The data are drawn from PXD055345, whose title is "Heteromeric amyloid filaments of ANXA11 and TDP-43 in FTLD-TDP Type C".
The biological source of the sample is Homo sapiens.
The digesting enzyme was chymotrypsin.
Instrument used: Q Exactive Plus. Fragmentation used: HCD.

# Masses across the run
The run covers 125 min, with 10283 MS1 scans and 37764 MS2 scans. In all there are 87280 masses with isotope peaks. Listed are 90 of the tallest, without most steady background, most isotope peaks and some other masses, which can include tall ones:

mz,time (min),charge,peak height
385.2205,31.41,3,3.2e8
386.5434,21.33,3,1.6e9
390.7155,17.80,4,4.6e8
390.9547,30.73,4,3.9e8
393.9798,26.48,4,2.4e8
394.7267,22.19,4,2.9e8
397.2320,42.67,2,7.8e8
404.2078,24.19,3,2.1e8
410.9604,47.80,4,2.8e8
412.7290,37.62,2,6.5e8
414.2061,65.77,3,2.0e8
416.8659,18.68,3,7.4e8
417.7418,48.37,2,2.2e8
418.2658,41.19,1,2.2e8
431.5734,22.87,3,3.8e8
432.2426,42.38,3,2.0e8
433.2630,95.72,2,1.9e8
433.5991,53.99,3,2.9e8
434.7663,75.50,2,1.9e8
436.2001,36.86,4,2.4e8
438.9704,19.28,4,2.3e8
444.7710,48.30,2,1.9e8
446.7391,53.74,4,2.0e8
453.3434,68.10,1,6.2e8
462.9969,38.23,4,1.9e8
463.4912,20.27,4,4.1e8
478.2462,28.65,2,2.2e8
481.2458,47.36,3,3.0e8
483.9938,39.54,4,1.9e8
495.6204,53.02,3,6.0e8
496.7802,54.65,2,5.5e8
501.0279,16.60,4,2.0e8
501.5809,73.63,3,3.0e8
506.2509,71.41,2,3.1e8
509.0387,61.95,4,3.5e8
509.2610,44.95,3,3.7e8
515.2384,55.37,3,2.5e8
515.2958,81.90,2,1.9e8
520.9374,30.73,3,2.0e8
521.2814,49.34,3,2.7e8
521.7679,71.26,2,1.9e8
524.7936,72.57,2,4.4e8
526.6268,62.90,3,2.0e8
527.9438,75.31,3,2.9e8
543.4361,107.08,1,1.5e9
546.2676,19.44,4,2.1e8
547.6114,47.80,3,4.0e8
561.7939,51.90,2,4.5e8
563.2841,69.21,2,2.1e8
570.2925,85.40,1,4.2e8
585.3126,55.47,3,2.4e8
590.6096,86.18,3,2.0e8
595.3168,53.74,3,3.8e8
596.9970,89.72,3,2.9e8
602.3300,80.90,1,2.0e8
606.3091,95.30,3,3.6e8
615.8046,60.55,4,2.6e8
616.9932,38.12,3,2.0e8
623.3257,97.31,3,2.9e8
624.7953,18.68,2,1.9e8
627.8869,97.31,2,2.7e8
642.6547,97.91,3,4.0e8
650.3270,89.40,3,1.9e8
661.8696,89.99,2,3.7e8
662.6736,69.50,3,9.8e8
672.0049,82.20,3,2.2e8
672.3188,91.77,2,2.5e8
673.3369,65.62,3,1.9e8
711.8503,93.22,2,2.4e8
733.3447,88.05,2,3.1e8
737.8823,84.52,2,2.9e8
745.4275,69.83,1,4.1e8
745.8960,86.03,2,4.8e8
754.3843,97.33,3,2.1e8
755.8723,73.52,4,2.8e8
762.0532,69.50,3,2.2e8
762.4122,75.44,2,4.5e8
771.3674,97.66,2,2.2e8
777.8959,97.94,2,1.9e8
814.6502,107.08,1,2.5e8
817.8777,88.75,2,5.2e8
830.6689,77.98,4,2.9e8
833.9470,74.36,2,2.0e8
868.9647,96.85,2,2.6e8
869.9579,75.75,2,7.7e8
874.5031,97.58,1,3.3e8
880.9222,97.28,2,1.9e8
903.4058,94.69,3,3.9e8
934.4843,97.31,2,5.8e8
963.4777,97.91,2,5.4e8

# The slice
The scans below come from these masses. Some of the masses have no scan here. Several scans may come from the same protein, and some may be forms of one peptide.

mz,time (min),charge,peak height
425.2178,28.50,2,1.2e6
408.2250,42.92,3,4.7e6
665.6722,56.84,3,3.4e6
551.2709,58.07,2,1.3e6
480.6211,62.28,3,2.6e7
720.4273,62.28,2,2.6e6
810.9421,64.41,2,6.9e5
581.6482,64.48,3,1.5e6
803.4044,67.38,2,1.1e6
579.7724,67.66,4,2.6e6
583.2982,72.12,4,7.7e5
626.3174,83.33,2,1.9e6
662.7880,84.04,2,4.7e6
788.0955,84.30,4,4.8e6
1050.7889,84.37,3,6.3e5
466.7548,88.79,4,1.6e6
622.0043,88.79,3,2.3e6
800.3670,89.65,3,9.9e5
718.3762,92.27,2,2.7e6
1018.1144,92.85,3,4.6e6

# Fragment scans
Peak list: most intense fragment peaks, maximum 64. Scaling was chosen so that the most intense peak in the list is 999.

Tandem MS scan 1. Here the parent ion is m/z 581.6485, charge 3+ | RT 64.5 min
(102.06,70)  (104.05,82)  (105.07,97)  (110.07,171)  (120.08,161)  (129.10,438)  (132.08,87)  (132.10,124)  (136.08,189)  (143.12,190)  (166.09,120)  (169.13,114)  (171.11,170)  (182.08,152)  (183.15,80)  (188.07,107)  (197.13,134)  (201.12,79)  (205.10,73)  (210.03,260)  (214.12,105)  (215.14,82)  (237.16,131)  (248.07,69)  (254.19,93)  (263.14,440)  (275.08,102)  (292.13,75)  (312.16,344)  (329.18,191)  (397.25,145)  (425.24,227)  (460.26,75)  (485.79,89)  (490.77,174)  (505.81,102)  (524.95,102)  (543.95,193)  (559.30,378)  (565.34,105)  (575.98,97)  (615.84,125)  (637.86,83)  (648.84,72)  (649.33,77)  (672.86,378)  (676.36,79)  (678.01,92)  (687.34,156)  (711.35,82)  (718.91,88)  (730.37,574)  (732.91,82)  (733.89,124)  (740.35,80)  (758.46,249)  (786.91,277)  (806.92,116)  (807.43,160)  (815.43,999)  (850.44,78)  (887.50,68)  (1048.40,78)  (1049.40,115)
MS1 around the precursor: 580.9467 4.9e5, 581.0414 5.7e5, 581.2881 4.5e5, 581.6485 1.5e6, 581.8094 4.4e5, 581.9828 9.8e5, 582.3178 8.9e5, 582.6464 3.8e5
Suggested sequence: LGLDNIHRITSQGRY [secure, 99%]
Fragment ions: immonium H = 110.07 | immonium Y = 136.08 | a2 = 143.12 | b2 = 171.11 | y1 = 182.08 | b8(2+) = 460.26 | y8(2+) = 490.77 | y13(3+) = 524.95 | y14(3+) = 543.95 | y9(2+) = 559.30 | parent-17(3+) = 575.98 | y10(2+) = 615.84 | y11(2+) = 672.86 | y6 = 711.35 | y12(2+) = 730.37 | y13(2+) = 786.91 | y14-17(2+) = 806.92 | y14(2+) = 815.43

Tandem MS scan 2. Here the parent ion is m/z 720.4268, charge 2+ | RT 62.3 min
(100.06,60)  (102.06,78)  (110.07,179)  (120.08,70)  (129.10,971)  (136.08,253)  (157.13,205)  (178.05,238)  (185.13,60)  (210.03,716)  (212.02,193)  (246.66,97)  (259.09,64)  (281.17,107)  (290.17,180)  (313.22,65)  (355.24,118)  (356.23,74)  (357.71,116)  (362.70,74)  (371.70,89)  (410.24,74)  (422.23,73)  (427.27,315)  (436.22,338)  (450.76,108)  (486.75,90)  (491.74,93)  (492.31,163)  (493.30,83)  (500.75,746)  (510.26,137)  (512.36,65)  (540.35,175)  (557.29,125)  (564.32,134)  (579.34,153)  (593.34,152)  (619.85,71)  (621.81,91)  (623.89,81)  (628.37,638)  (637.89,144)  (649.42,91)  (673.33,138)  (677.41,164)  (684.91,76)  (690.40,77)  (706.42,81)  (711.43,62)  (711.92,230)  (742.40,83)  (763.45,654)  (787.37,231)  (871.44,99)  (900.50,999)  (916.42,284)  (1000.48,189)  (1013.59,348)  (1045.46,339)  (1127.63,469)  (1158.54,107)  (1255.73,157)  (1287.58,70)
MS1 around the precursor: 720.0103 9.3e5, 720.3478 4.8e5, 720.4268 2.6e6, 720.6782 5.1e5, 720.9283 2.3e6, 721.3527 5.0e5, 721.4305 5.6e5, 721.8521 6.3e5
Suggested sequence: AIKNIHGIRTGLF [secure, 99%]
Fragment ions: immonium H = 110.07 | immonium F = 120.08 | a2 = 157.13 | b2 = 185.13 | b3 = 313.22 | IKN internal = 356.23 | b4-17 = 410.24 | b4 = 427.27 | y8(2+) = 450.76 | a5 = 512.36 | b5 = 540.35 | y10(2+) = 564.32 | y5 = 593.34 | y11-17(2+) = 619.85 | y11(2+) = 628.37 | b12(2+) = 637.89 | a6 = 649.42 | b6 = 677.41 | y12(2+) = 684.91 | y6 = 706.42 | parent-17(2+) = 711.92 | y7 = 763.45 | y8 = 900.50 | y9 = 1013.59 | y10 = 1127.63 | y11 = 1255.73

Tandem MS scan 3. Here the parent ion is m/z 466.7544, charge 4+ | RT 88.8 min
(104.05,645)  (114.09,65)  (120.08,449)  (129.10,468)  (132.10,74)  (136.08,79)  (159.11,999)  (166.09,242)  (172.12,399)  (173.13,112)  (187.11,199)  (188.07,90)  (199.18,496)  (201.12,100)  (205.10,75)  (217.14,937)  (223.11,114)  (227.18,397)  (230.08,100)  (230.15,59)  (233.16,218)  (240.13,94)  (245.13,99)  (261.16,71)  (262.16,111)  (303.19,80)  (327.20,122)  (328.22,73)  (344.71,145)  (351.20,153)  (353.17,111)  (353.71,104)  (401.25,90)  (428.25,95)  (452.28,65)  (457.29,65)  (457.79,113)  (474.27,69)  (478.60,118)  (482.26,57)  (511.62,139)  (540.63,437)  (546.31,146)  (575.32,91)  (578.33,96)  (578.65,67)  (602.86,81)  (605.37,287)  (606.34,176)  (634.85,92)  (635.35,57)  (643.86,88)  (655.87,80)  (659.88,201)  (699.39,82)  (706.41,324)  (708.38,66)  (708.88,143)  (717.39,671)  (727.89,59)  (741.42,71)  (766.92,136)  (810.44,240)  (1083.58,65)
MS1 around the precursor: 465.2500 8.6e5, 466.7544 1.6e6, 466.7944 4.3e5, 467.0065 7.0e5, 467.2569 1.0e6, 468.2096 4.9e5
Suggested sequence: MLSVDNLKLRDVEKGF [secure, 99%]
Fragment ions: immonium M = 104.05 | immonium F = 120.08 | SV-28 internal = 159.11 | y1 = 166.09 | LS-28 internal = 173.13 | SV internal = 187.11 | LS internal = 201.12 | y2-18 = 205.10 | a2 = 217.14 | y2 = 223.11 | DN internal = 230.08 | b2 = 245.13 | y3 = 351.20 | y12(3+) = 478.60 | y8(2+) = 482.26 | y13(3+) = 511.62 | y14(3+) = 540.63 | y9(2+) = 546.31 | y15(3+) = 578.33 | y10(2+) = 602.86 | y11(2+) = 659.88 | y12-17(2+) = 708.88 | y12(2+) = 717.39 | y13(2+) = 766.92 | y14(2+) = 810.44

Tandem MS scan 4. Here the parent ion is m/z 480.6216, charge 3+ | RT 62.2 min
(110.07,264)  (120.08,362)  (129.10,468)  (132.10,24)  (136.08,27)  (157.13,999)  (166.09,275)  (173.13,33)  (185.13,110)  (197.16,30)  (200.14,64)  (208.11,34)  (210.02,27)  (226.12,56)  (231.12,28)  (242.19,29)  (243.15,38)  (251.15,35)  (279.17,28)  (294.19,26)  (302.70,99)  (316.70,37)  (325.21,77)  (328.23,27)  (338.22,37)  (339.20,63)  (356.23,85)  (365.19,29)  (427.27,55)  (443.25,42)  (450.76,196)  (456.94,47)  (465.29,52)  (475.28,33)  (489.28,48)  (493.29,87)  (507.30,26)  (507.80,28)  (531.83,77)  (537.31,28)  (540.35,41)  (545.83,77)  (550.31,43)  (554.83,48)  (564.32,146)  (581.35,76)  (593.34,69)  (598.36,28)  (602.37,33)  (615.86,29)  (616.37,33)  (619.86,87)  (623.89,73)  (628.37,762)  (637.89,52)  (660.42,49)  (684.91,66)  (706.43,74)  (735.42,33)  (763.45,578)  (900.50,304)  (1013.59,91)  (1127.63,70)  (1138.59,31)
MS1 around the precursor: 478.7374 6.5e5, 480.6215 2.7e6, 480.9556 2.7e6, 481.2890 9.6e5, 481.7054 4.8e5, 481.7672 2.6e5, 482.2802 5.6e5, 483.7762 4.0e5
The same neutral mass as scan 2, in a different charge state and at about the same time. Recurring here: that scan's y7, y8, y8(2+), y9, y10, y10(2+), y11(2+) and y12(2+).
Suggested sequence: AIKNIHGIRTGLF [secure, 99%]
Fragment ions: immonium H = 110.07 | immonium F = 120.08 | a2 = 157.13 | y1 = 166.09 | b2 = 185.13 | IK internal = 242.19 | KN internal = 243.15 | IH internal = 251.15 | y2 = 279.17 | IKN internal = 356.23 | NIH internal = 365.19 | b4 = 427.27 | y8(2+) = 450.76 | y12(3+) = 456.94 | KNIH internal = 493.29 | y9(2+) = 507.30 | y9(2+) M+1 = 507.80 | b5 = 540.35 | y10(2+) = 564.32 | b11(2+) = 581.35 | y5 = 593.34 | y11-17(2+) = 619.86 | y11(2+) = 628.37 | b12(2+) = 637.89 | y12(2+) = 684.91 | y6 = 706.43 | y7 = 763.45 | y8 = 900.50 | y9 = 1013.59 | y10 = 1127.63

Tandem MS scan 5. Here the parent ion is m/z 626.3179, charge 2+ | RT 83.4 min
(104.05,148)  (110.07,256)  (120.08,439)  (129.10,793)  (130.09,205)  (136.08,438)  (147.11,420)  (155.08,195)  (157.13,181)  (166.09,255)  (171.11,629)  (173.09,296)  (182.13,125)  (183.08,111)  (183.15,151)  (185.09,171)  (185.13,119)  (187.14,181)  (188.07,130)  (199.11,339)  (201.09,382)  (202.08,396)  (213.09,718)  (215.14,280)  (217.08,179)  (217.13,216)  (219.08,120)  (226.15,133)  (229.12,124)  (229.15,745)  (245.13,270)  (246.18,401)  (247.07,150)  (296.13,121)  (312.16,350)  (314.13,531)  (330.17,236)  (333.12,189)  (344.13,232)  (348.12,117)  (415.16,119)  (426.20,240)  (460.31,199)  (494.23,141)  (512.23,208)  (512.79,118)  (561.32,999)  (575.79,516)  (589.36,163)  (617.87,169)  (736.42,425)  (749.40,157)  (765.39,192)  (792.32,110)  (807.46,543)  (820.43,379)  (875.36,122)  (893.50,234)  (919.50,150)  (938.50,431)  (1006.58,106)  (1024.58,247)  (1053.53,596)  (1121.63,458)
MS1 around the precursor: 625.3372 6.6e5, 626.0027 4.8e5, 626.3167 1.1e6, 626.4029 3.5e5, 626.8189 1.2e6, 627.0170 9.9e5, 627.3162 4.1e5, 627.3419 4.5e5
Suggested sequence: TPDMAFETIVK [secure, 99%]
Fragment ions: immonium M = 104.05 | immonium F = 120.08 | y1-18 = 129.10 | y1-17 = 130.09 | y1 = 147.11 | a2 = 171.11 | b2 = 199.11 | y2-17 = 229.15 | y2 = 246.18 | b3-18 = 296.13 | b3 = 314.13 | PDM internal = 344.13 | y4 = 460.31 | y10(2+) = 575.79 | y5 = 589.36 | y6 = 736.42 | b7 = 792.32 | y7 = 807.46 | b8-18 = 875.36 | y8 = 938.50 | y9 = 1053.53

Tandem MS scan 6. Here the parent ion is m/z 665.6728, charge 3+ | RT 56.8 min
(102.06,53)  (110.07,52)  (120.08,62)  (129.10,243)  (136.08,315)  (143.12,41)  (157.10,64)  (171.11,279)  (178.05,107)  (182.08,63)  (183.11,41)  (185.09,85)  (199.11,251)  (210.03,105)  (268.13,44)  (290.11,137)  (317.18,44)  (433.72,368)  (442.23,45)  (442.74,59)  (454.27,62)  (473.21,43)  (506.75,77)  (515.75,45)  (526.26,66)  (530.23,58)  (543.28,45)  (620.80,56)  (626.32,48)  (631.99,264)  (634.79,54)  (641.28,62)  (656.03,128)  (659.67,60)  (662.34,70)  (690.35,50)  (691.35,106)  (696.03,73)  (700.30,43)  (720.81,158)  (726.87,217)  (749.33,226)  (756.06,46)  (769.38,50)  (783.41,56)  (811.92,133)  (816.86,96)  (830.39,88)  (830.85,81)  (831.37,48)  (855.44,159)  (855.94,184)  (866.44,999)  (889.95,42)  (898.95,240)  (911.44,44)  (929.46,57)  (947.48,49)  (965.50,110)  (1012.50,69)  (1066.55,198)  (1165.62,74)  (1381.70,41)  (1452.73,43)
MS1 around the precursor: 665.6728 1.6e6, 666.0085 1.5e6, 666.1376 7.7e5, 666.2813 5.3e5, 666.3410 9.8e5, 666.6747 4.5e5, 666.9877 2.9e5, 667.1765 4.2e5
Suggested sequence: TPSSGIASEVTVPKDRTSY [secure, 99%]
Fragment ions: immonium E = 102.06 | immonium Y = 136.08 | PS-28 internal = 157.10 | a2 = 171.11 | y1 = 182.08 | PS internal = 185.09 | b2 = 199.11 | b3-18 = 268.13 | y7(2+) = 433.72 | PSSGI internal = 442.23 | y4 = 526.26 | b6 = 543.28 | y18(3+) = 631.99 | y5 = 641.28 | parent-18(3+) = 659.67 | y12(2+) = 691.35 | y13(2+) = 726.87 | y6 = 769.38 | y14(2+) = 783.41 | y15(2+) = 811.92 | b9 = 830.39 | y16(2+) = 855.44 | y16(2+) M+1 = 855.94 | y7 = 866.44 | y17-18(2+) = 889.95 | y17(2+) = 898.95 | b10-18 = 911.44 | b10 = 929.46 | y18(2+) = 947.48 | y8 = 965.50 | b11-18 = 1012.50 | y9 = 1066.55 | y10 = 1165.62 | y12 = 1381.70 | y13 = 1452.73

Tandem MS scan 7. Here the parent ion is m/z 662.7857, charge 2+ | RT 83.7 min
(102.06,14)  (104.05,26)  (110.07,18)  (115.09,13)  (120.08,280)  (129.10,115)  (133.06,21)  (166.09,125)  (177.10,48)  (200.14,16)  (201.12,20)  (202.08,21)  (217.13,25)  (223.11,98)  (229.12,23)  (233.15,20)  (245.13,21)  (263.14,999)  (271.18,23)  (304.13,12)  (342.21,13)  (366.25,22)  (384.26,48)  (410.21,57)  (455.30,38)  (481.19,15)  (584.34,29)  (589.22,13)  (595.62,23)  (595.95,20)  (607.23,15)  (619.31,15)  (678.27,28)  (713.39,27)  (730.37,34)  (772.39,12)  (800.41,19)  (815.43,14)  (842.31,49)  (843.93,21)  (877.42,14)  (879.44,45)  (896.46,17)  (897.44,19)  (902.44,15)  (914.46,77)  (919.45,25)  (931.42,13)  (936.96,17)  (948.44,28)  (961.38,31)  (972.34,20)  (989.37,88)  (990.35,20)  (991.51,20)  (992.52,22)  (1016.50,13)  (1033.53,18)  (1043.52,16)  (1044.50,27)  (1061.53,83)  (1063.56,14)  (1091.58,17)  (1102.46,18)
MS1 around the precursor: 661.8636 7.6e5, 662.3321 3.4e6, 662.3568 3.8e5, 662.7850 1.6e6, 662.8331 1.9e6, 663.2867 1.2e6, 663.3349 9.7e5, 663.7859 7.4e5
Suggested sequence: MNTNHEDFIGF [probable, 90%]
Fragment ions: immonium E = 102.06 | immonium M = 104.05 | immonium H = 110.07 | immonium F = 120.08 | y1 = 166.09 | y2 = 223.11 | b7 = 842.31 | a8 = 961.38 | b8-17 = 972.34 | b8 = 989.37 | b9 = 1102.46
Probably mixed in: AAKIAEESNFPF, charge 2, m/z 662.33; its peaks: y2 = 263.14 | b3 = 271.18 | b4 = 384.26 | y3 = 410.21 | b5 = 455.30 | b6 = 584.34 | b8 = 800.41 | b9 = 914.46 | b10 = 1061.53

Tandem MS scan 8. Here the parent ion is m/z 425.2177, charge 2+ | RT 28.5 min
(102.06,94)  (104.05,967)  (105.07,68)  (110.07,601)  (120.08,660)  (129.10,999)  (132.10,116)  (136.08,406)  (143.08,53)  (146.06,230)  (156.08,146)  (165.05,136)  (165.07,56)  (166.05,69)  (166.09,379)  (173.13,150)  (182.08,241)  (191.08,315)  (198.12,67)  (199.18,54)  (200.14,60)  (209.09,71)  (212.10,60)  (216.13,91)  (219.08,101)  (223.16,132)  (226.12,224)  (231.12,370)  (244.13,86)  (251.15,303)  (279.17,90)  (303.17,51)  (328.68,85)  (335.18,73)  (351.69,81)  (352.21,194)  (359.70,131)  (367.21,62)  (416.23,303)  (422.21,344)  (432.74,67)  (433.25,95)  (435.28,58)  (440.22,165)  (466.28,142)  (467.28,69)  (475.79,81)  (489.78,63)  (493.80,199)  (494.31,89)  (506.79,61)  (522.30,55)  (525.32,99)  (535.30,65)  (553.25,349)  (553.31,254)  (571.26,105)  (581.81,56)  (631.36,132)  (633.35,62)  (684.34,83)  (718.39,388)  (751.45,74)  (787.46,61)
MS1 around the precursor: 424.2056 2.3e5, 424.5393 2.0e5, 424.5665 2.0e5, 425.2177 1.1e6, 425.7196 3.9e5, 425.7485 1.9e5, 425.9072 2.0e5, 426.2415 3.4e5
Suggested sequence: MSSKHIF [secure, 99%]
Fragment ions: immonium M = 104.05 | immonium H = 110.07 | immonium F = 120.08 | y1 = 166.09 | a2 = 191.08 | SK-18 internal = 198.12 | b4-17(2+) = 209.09 | SK internal = 216.13 | b2 = 219.08 | HI-28 internal = 223.16 | HI internal = 251.15 | y2 = 279.17 | SSK internal = 303.17 | y6(2+) = 359.70 | y3 = 416.23 | SSKH internal = 440.22 | SKHI internal = 466.28 | b5-18 = 553.25 | b5 = 571.26 | y5 = 631.36 | b6 = 684.34 | y6 = 718.39

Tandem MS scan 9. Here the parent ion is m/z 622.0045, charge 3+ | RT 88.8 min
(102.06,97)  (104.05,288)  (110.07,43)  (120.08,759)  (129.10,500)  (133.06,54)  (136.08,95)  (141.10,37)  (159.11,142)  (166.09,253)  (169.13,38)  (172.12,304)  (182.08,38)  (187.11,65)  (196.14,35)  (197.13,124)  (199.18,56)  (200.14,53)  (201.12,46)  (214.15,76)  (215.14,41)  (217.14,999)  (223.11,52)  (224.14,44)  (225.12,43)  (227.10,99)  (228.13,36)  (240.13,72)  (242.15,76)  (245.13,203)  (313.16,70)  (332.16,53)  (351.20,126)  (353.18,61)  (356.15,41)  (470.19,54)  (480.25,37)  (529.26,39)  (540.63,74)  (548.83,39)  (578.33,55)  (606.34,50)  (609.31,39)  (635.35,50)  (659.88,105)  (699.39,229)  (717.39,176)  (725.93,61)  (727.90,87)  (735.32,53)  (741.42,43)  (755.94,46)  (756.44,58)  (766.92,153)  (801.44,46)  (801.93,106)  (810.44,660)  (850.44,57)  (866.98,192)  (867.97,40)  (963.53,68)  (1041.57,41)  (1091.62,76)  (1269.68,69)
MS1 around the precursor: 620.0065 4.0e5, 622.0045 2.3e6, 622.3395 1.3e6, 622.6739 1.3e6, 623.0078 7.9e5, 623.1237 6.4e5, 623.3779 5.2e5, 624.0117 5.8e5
Same neutral mass as scan 3, in a different charge state and at about the same time. Recurring here: that scan's y2, y3, y11(2+), y12(2+), y13(2+), y14(2+), y14(3+) and y15(3+).
Suggested sequence: MLSVDNLKLRDVEKGF [secure, 99%]
Fragment ions: immonium E = 102.06 | immonium M = 104.05 | immonium F = 120.08 | SV-28 internal = 159.11 | y1 = 166.09 | SV internal = 187.11 | NL-28 internal = 200.14 | LS internal = 201.12 | a2 = 217.14 | y2 = 223.11 | NL internal = 228.13 | b2 = 245.13 | b3 = 332.16 | y3 = 351.20 | y4 = 480.25 | y14(3+) = 540.63 | y15(3+) = 578.33 | y11(2+) = 659.88 | y12(2+) = 717.39 | y13(2+) = 766.92 | y14-18(2+) = 801.44 | y14-17(2+) = 801.93 | y14(2+) = 810.44 | y7 = 850.44 | y15(2+) = 866.98 | y8 = 963.53 | y9 = 1091.62

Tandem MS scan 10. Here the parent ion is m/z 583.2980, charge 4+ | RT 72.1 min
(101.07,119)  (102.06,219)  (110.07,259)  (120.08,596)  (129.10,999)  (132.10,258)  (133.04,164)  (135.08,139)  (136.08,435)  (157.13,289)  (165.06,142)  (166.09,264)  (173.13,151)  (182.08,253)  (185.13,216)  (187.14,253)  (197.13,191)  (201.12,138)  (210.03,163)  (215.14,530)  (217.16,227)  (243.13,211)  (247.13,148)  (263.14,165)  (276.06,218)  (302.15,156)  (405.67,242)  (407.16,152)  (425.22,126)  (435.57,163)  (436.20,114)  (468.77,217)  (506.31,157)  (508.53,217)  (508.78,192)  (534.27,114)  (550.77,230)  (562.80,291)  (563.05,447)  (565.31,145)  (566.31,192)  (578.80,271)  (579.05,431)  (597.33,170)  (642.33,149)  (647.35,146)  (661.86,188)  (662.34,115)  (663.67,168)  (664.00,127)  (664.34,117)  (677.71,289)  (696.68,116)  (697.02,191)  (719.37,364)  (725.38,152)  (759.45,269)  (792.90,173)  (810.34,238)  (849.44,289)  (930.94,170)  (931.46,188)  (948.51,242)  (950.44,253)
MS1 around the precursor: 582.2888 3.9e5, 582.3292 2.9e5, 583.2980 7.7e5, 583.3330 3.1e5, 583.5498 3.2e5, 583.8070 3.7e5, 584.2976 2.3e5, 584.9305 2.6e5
Suggested sequence: ELVKM[Oxidation]EFDEKELRREISY [secure, 98%]
Fragment ions: a1 = 102.06 | immonium F = 120.08 | immonium Y = 136.08 | y1 = 182.08 | a2 = 215.14 | b2 = 243.13 | y7(2+) = 468.77 | parent-18(4+) = 578.80 | parent-17(4+) = 579.05 | y9(2+) = 597.33 | y10(2+) = 661.86 | y15(3+) = 663.67 | y16(3+) = 696.68 | y16(3+) M+1 = 697.02 | y11(2+) = 719.37 | y12(2+) = 792.90 | y14(2+) = 930.94

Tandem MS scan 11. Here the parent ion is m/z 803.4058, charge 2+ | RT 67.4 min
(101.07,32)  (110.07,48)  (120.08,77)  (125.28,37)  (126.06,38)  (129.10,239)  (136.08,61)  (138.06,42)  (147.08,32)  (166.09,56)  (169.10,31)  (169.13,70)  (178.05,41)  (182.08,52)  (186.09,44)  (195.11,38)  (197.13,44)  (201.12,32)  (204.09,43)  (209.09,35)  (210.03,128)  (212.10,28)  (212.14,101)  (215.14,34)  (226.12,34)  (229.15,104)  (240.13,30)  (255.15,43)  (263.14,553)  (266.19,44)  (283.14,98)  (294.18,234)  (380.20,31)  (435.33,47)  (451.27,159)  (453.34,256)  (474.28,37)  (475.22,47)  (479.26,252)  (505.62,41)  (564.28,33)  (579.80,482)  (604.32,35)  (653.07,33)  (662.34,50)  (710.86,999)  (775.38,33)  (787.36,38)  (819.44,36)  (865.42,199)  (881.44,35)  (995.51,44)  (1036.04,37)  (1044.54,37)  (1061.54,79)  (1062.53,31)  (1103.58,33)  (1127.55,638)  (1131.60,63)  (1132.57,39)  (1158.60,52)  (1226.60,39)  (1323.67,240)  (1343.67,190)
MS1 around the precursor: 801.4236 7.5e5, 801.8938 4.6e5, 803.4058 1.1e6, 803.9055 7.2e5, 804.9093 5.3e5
Suggested sequence: GGAPPVPSRPGASPDPF [secure, 99%]
Fragment ions: immonium F = 120.08 | y1 = 166.09 | AP internal = 169.10 | PV-28 internal = 169.13 | b3 = 186.09 | PP internal = 195.11 | PV internal = 197.13 | GAP internal = 226.12 | a4 = 255.15 | y2 = 263.14 | b4 = 283.14 | PPV internal = 294.18 | b5 = 380.20 | a6 = 451.27 | y4 = 475.22 | b6 = 479.26 | y11(2+) = 564.28 | y13(2+) = 662.34 | y14(2+) = 710.86 | y8 = 787.36 | b9 = 819.44 | y11 = 1127.55 | b13 = 1131.60 | y13 = 1323.67 | b15 = 1343.67

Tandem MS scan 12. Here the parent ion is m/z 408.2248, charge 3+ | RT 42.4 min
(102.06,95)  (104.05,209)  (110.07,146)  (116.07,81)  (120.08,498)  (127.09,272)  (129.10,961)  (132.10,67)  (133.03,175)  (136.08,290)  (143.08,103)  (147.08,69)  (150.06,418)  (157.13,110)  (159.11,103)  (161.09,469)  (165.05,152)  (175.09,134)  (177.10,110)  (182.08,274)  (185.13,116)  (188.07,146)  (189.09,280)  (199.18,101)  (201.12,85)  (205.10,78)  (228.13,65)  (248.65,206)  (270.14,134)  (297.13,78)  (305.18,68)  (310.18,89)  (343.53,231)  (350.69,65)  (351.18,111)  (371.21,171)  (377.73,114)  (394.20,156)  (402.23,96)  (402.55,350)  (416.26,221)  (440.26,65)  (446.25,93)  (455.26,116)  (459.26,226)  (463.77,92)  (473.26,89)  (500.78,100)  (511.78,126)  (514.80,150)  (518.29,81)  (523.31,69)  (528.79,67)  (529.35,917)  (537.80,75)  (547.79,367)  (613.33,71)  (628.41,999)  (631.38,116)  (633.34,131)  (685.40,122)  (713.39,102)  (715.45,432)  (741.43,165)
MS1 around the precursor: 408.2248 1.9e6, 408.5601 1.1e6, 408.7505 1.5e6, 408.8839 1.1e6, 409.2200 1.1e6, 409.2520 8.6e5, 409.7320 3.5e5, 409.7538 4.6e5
Suggested sequence: KLRDVEKGFM [favoured, 65%]; KIRDVEKGFM [outside chance, 20%]; anything else [outside chance, 15%]
Fragment ions for the first candidate: immonium E = 102.06 | immonium M = 104.05 | immonium F = 120.08 | y1 = 150.06 | b4-17(2+) = 248.65 | y2 = 297.13 | b6(2+) = 371.21 | parent-17(3+) = 402.55 | b8-17(2+) = 455.26 | b8(2+) = 463.77 | b9-17(2+) = 528.79 | y9(2+) = 547.79 | b6 = 741.43

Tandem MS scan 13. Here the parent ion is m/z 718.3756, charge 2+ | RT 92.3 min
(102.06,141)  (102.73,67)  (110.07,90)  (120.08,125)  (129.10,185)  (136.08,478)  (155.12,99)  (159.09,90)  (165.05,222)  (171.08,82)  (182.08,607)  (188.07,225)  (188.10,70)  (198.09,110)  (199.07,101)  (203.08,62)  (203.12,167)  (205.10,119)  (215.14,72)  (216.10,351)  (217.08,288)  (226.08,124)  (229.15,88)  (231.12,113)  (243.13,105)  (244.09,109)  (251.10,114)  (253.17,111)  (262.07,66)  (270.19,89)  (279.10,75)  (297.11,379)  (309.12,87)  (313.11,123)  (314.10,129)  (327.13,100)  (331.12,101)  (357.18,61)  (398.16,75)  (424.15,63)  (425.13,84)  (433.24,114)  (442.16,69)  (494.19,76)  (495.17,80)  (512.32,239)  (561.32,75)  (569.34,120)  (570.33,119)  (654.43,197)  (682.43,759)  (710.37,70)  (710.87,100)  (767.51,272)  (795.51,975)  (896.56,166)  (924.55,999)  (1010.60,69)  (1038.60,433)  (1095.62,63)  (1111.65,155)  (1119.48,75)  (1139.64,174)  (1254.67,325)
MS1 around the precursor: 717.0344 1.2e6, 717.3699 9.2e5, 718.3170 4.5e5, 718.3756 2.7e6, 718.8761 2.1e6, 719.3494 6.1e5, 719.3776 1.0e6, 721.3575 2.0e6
Suggested sequence: IRLEGLLENTDY [secure, 99%]
Fragment ions: immonium E = 102.06 | immonium Y = 136.08 | y1 = 182.08 | NT-28 internal = 188.10 | NT-18 internal = 198.09 | TD-18 internal = 199.07 | LE-28 internal = 215.14 | NT internal = 216.10 | TD internal = 217.08 | EN-18 internal = 226.08 | LE internal = 243.13 | EN internal = 244.09 | b2-17 = 253.17 | b2 = 270.19 | y2-18 = 279.10 | y2 = 297.11 | NTD-18 internal = 313.11 | NTD internal = 331.12 | LEN internal = 357.18 | y3 = 398.16 | y4-18 = 494.19 | y4-17 = 495.17 | b4 = 512.32 | b10-18(2+) = 561.32 | b5 = 569.34 | b10(2+) = 570.33 | a6 = 654.43 | b6 = 682.43 | a7 = 767.51 | b7 = 795.51 | a8 = 896.56 | b8 = 924.55 | a9 = 1010.60 | b9 = 1038.60 | a10 = 1111.65 | b10 = 1139.64 | b11 = 1254.67

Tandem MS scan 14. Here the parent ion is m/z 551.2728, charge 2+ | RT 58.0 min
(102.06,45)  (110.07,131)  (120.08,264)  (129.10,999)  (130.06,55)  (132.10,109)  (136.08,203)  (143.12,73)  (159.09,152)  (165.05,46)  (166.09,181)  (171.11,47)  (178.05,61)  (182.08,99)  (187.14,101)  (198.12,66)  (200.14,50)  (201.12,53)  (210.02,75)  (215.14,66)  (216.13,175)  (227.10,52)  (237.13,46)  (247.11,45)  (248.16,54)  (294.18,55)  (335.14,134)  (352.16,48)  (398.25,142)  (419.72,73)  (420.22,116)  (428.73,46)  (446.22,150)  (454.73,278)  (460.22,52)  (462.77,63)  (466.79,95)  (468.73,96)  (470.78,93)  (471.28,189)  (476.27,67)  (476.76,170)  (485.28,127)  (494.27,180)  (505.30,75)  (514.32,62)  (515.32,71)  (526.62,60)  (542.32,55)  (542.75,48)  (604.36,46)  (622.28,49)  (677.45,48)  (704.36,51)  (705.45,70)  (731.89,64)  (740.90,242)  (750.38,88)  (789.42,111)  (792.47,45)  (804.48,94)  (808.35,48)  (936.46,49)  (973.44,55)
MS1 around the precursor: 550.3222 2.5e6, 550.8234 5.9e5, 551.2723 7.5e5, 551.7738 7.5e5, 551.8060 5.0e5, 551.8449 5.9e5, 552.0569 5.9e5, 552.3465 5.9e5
Suggested sequence: KGGSKEYWF [uncertain, 60%]; anything else [uncertain, 40%]
Fragment ions: immonium E = 102.06 | immonium F = 120.08 | immonium Y = 136.08 | immonium W = 159.09 | y1 = 166.09 | y2 = 352.16 | b8-17(2+) = 460.22 | b8(2+) = 468.73 | parent-17(2+) = 542.75 | b7 = 750.38 | b8 = 936.46 | y8 = 973.44

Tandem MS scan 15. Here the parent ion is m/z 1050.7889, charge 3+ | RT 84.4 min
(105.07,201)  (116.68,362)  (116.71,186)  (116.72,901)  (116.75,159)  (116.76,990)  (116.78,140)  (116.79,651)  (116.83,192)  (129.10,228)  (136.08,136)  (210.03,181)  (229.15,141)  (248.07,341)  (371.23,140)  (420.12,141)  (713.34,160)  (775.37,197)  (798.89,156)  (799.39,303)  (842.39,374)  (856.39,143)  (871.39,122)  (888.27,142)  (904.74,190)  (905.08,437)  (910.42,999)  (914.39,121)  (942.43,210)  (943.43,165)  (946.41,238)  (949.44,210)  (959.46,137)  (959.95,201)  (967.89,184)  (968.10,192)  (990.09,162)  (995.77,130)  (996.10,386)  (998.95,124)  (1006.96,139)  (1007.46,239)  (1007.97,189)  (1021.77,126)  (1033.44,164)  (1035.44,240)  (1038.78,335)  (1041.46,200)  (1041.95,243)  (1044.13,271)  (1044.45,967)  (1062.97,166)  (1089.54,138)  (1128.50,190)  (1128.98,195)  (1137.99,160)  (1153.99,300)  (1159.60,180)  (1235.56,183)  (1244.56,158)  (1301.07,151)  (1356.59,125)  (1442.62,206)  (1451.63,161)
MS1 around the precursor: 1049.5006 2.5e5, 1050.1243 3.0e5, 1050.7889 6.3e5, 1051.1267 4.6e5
Suggested sequence: SC[Carbamidomethyl]GDQNTLMEESAEQAQRRDEMLRMY as its M+2 isotope [favoured, 75%]; SC[Carbamidomethyl]GDQN[Deamidated]TLMEESAEQAQRRDEMLRMY as its M+1 isotope [outside chance, 5%]; anything else [outside chance, 20%]
Fragment ions for the first candidate: immonium Y = 136.08 | b2 = 248.07 | b4 = 420.12 | y5 = 713.34 | y12(2+) = 798.89 | y12(2+) M+1 = 799.39 | y6 = 842.39 | y15(2+) = 942.43 | y16(2+) = 1006.96 | y16(2+) M+1 = 1007.46 | parent-18(3+) = 1044.13 | parent-17(3+) = 1044.45 | y17-17(2+) = 1062.97 | y18-17(2+) = 1128.50 | b20(2+) = 1153.99 | y20-17(2+) = 1235.56 | y21(2+) = 1301.07 | y22-17(2+) = 1356.59 | y24-17(2+) = 1442.62

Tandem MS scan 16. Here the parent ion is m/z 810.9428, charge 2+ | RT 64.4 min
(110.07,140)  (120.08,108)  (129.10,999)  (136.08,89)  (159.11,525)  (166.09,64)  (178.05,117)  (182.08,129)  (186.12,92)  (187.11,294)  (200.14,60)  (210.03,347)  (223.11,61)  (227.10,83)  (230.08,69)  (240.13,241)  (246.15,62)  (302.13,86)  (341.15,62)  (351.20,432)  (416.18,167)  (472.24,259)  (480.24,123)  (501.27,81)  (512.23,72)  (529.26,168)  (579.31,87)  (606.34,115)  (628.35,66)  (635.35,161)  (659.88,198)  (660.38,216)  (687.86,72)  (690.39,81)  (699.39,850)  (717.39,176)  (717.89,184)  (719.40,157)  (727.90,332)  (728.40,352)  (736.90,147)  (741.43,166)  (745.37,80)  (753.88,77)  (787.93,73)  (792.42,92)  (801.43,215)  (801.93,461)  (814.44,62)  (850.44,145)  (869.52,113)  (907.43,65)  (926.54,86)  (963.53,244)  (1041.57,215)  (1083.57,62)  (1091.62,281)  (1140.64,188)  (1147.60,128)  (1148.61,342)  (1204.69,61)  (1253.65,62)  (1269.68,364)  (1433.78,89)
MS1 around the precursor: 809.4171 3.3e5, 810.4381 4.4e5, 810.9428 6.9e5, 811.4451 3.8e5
Suggested sequence: SVDNLKLRDVEKGF as its M+1 isotope [secure, 99%]
Fragment ions: immonium F = 120.08 | a2 = 159.11 | y1 = 166.09 | KG internal = 186.12 | b2 = 187.11 | y2 = 223.11 | DN internal = 230.08 | b3 = 302.13 | y3 = 351.20 | b4 = 416.18 | DVEK internal = 472.24 | y4 = 480.24 | a5 = 501.27 | b5-17 = 512.23 | b5 = 529.26 | y5 = 579.31 | b11(2+) = 635.35 | y11(2+) = 659.88 | y11(2+) M+1 = 660.38 | b12-18(2+) = 690.39 | b12(2+) = 699.39 | y12(2+) = 717.39 | y12(2+) M+1 = 717.89 | b13-17(2+) = 719.40 | b13(2+) = 727.90 | b13(2+) M+1 = 728.40 | parent-18(2+) = 801.43 | parent-17(2+) = 801.93 | y7 = 850.44 | b8 = 926.54 | y8 = 963.53 | b9 = 1041.57 | y9 = 1091.62 | b10 = 1140.64 | y10 = 1204.69 | b11 = 1269.68 | y12 = 1433.78

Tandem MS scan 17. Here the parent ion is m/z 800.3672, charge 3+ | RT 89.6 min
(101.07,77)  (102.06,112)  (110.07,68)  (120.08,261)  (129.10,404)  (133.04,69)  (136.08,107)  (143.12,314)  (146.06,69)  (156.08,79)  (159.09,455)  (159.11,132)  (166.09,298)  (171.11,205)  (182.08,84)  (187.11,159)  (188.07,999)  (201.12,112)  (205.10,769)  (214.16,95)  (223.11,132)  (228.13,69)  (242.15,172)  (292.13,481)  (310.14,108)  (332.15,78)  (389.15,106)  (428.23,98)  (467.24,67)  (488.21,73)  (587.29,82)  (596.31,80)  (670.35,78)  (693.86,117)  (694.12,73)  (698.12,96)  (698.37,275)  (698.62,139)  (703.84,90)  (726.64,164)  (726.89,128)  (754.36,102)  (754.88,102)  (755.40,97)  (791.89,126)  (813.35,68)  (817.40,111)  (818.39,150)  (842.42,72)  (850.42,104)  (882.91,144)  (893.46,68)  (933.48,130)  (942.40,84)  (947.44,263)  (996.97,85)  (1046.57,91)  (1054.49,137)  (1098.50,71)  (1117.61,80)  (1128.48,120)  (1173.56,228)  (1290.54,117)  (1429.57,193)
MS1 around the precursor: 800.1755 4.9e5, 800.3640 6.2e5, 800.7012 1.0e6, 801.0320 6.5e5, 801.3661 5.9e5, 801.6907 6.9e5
Suggested sequence: KDYRQLELAC[Carbamidomethyl]ETQEEVDSW [secure, 99%]
Fragment ions: immonium Q = 101.07 | immonium E = 102.06 | immonium C(cam) = 133.04 | immonium Y = 136.08 | immonium W = 159.09 | y1 = 205.10 | y2 = 292.13 | y3-18 = 389.15 | b7(2+) = 467.24 | y4-18 = 488.21 | b11(2+) = 703.84 | b12(2+) = 754.36 | b13(2+) = 818.39 | b14(2+) = 882.91 | b7 = 933.48 | b15(2+) = 947.44 | b16(2+) = 996.97 | b8 = 1046.57 | b17(2+) = 1054.49 | b9 = 1117.61

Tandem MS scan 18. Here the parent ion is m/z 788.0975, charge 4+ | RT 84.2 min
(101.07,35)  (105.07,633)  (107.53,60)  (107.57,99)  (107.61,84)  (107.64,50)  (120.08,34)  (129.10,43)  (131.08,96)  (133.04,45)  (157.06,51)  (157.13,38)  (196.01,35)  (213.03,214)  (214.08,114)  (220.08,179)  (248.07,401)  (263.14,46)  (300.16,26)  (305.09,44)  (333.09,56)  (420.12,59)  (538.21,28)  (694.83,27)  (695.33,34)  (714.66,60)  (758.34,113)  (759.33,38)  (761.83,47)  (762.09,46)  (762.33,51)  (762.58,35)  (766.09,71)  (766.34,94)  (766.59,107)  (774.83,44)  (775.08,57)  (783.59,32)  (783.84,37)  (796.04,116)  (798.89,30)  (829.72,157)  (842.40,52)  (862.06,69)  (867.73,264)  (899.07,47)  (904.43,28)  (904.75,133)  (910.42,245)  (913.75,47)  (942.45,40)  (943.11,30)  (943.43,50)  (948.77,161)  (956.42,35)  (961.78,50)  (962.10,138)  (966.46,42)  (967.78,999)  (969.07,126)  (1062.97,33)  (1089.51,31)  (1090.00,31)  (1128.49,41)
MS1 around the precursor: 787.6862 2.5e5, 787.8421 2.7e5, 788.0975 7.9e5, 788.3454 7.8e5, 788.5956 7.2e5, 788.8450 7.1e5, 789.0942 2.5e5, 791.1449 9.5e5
Suggested sequence: SC[Carbamidomethyl]GDQNTLMEESAEQAQRRDEMLRMY as its M+1 isotope [probable, 90%]
Fragment ions: immonium Q = 101.07 | immonium C(cam) = 133.04 | a2 = 220.08 | b2 = 248.07 | b3 = 305.09 | C[Carbamidomethyl]GD internal = 333.09 | b4 = 420.12 | y17(3+) = 714.66 | y18(3+) = 758.34 | y25(4+) = 766.09 | y25(4+) M+1 = 766.34 | y25(4+) M+2 = 766.59 | parent-17(4+) = 783.59 | parent-17(4+) M+1 = 783.84 | y19(3+) = 796.04 | y12(2+) = 798.89 | y20(3+) = 829.72 | y6 = 842.40 | y21(3+) = 867.73 | y22(3+) = 910.42 | y15(2+) = 942.45 | y23(3+) = 948.77 | y24(3+) = 967.78 | y17-17(2+) = 1062.97 | y18-17(2+) = 1128.49

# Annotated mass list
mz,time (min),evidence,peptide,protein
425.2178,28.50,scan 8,MSSKHIF,DNM1 (or a close relative)
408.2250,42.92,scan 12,KLRDVEKGFM (I or L uncertain),DNM1 (or a close relative)
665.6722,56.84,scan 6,TPSSGIASEVTVPKDRTSY,TNR
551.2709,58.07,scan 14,KGGSKEYWF (uncertain),"DNM1 (or a close relative), if the peptide is right"
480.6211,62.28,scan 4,AIKNIHGIRTGLF,DNM1 (or a close relative)
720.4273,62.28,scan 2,AIKNIHGIRTGLF,DNM1 (or a close relative)
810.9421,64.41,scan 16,SVDNLKLRDVEKGF as its M+1 isotope,DNM1
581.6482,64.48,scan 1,LGLDNIHRITSQGRY,TNR
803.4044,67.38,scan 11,GGAPPVPSRPGASPDPF,DNM1
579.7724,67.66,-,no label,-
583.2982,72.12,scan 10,ELVKM[Oxidation]EFDEKELRREISY,DNM1
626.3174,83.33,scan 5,TPDMAFETIVK,DNM1
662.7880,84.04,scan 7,MNTNHEDFIGF,DNM1
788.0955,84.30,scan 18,SC[Carbamidomethyl]GDQNTLMEESAEQAQRRDEMLRMY as its M+1 isotope,DNM1
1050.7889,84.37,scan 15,SC[Carbamidomethyl]GDQNTLMEESAEQAQRRDEMLRMY as its M+2 isotope (uncertain),"DNM1, if the peptide is right"
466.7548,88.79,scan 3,MLSVDNLKLRDVEKGF,DNM1
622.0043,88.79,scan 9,MLSVDNLKLRDVEKGF,DNM1
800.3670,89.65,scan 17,KDYRQLELAC[Carbamidomethyl]ETQEEVDSW,DNM1
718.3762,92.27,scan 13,IRLEGLLENTDY,TNR
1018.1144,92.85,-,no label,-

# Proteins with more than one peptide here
- Scans 1, 6 and 13: 3 peptides of Tenascin-R (TNR, Q92752). These scans cover residues 721-739, 1094-1105 and 1210-1224 of its 1358 residues.
- Scans 2, 3, 4, 5, 7, 8, 9, 10, 11, 12, 16, 17 and 18: 11 peptides of Dynamin-1 (DNM1, Q05193). These scans cover residues 373-414, 486-496, 564-586, 598-616, 707-732 and 810-826 of its 864 residues. 3 of the peptides could also come from a close relative. Scans 14 and 15 may belong here too.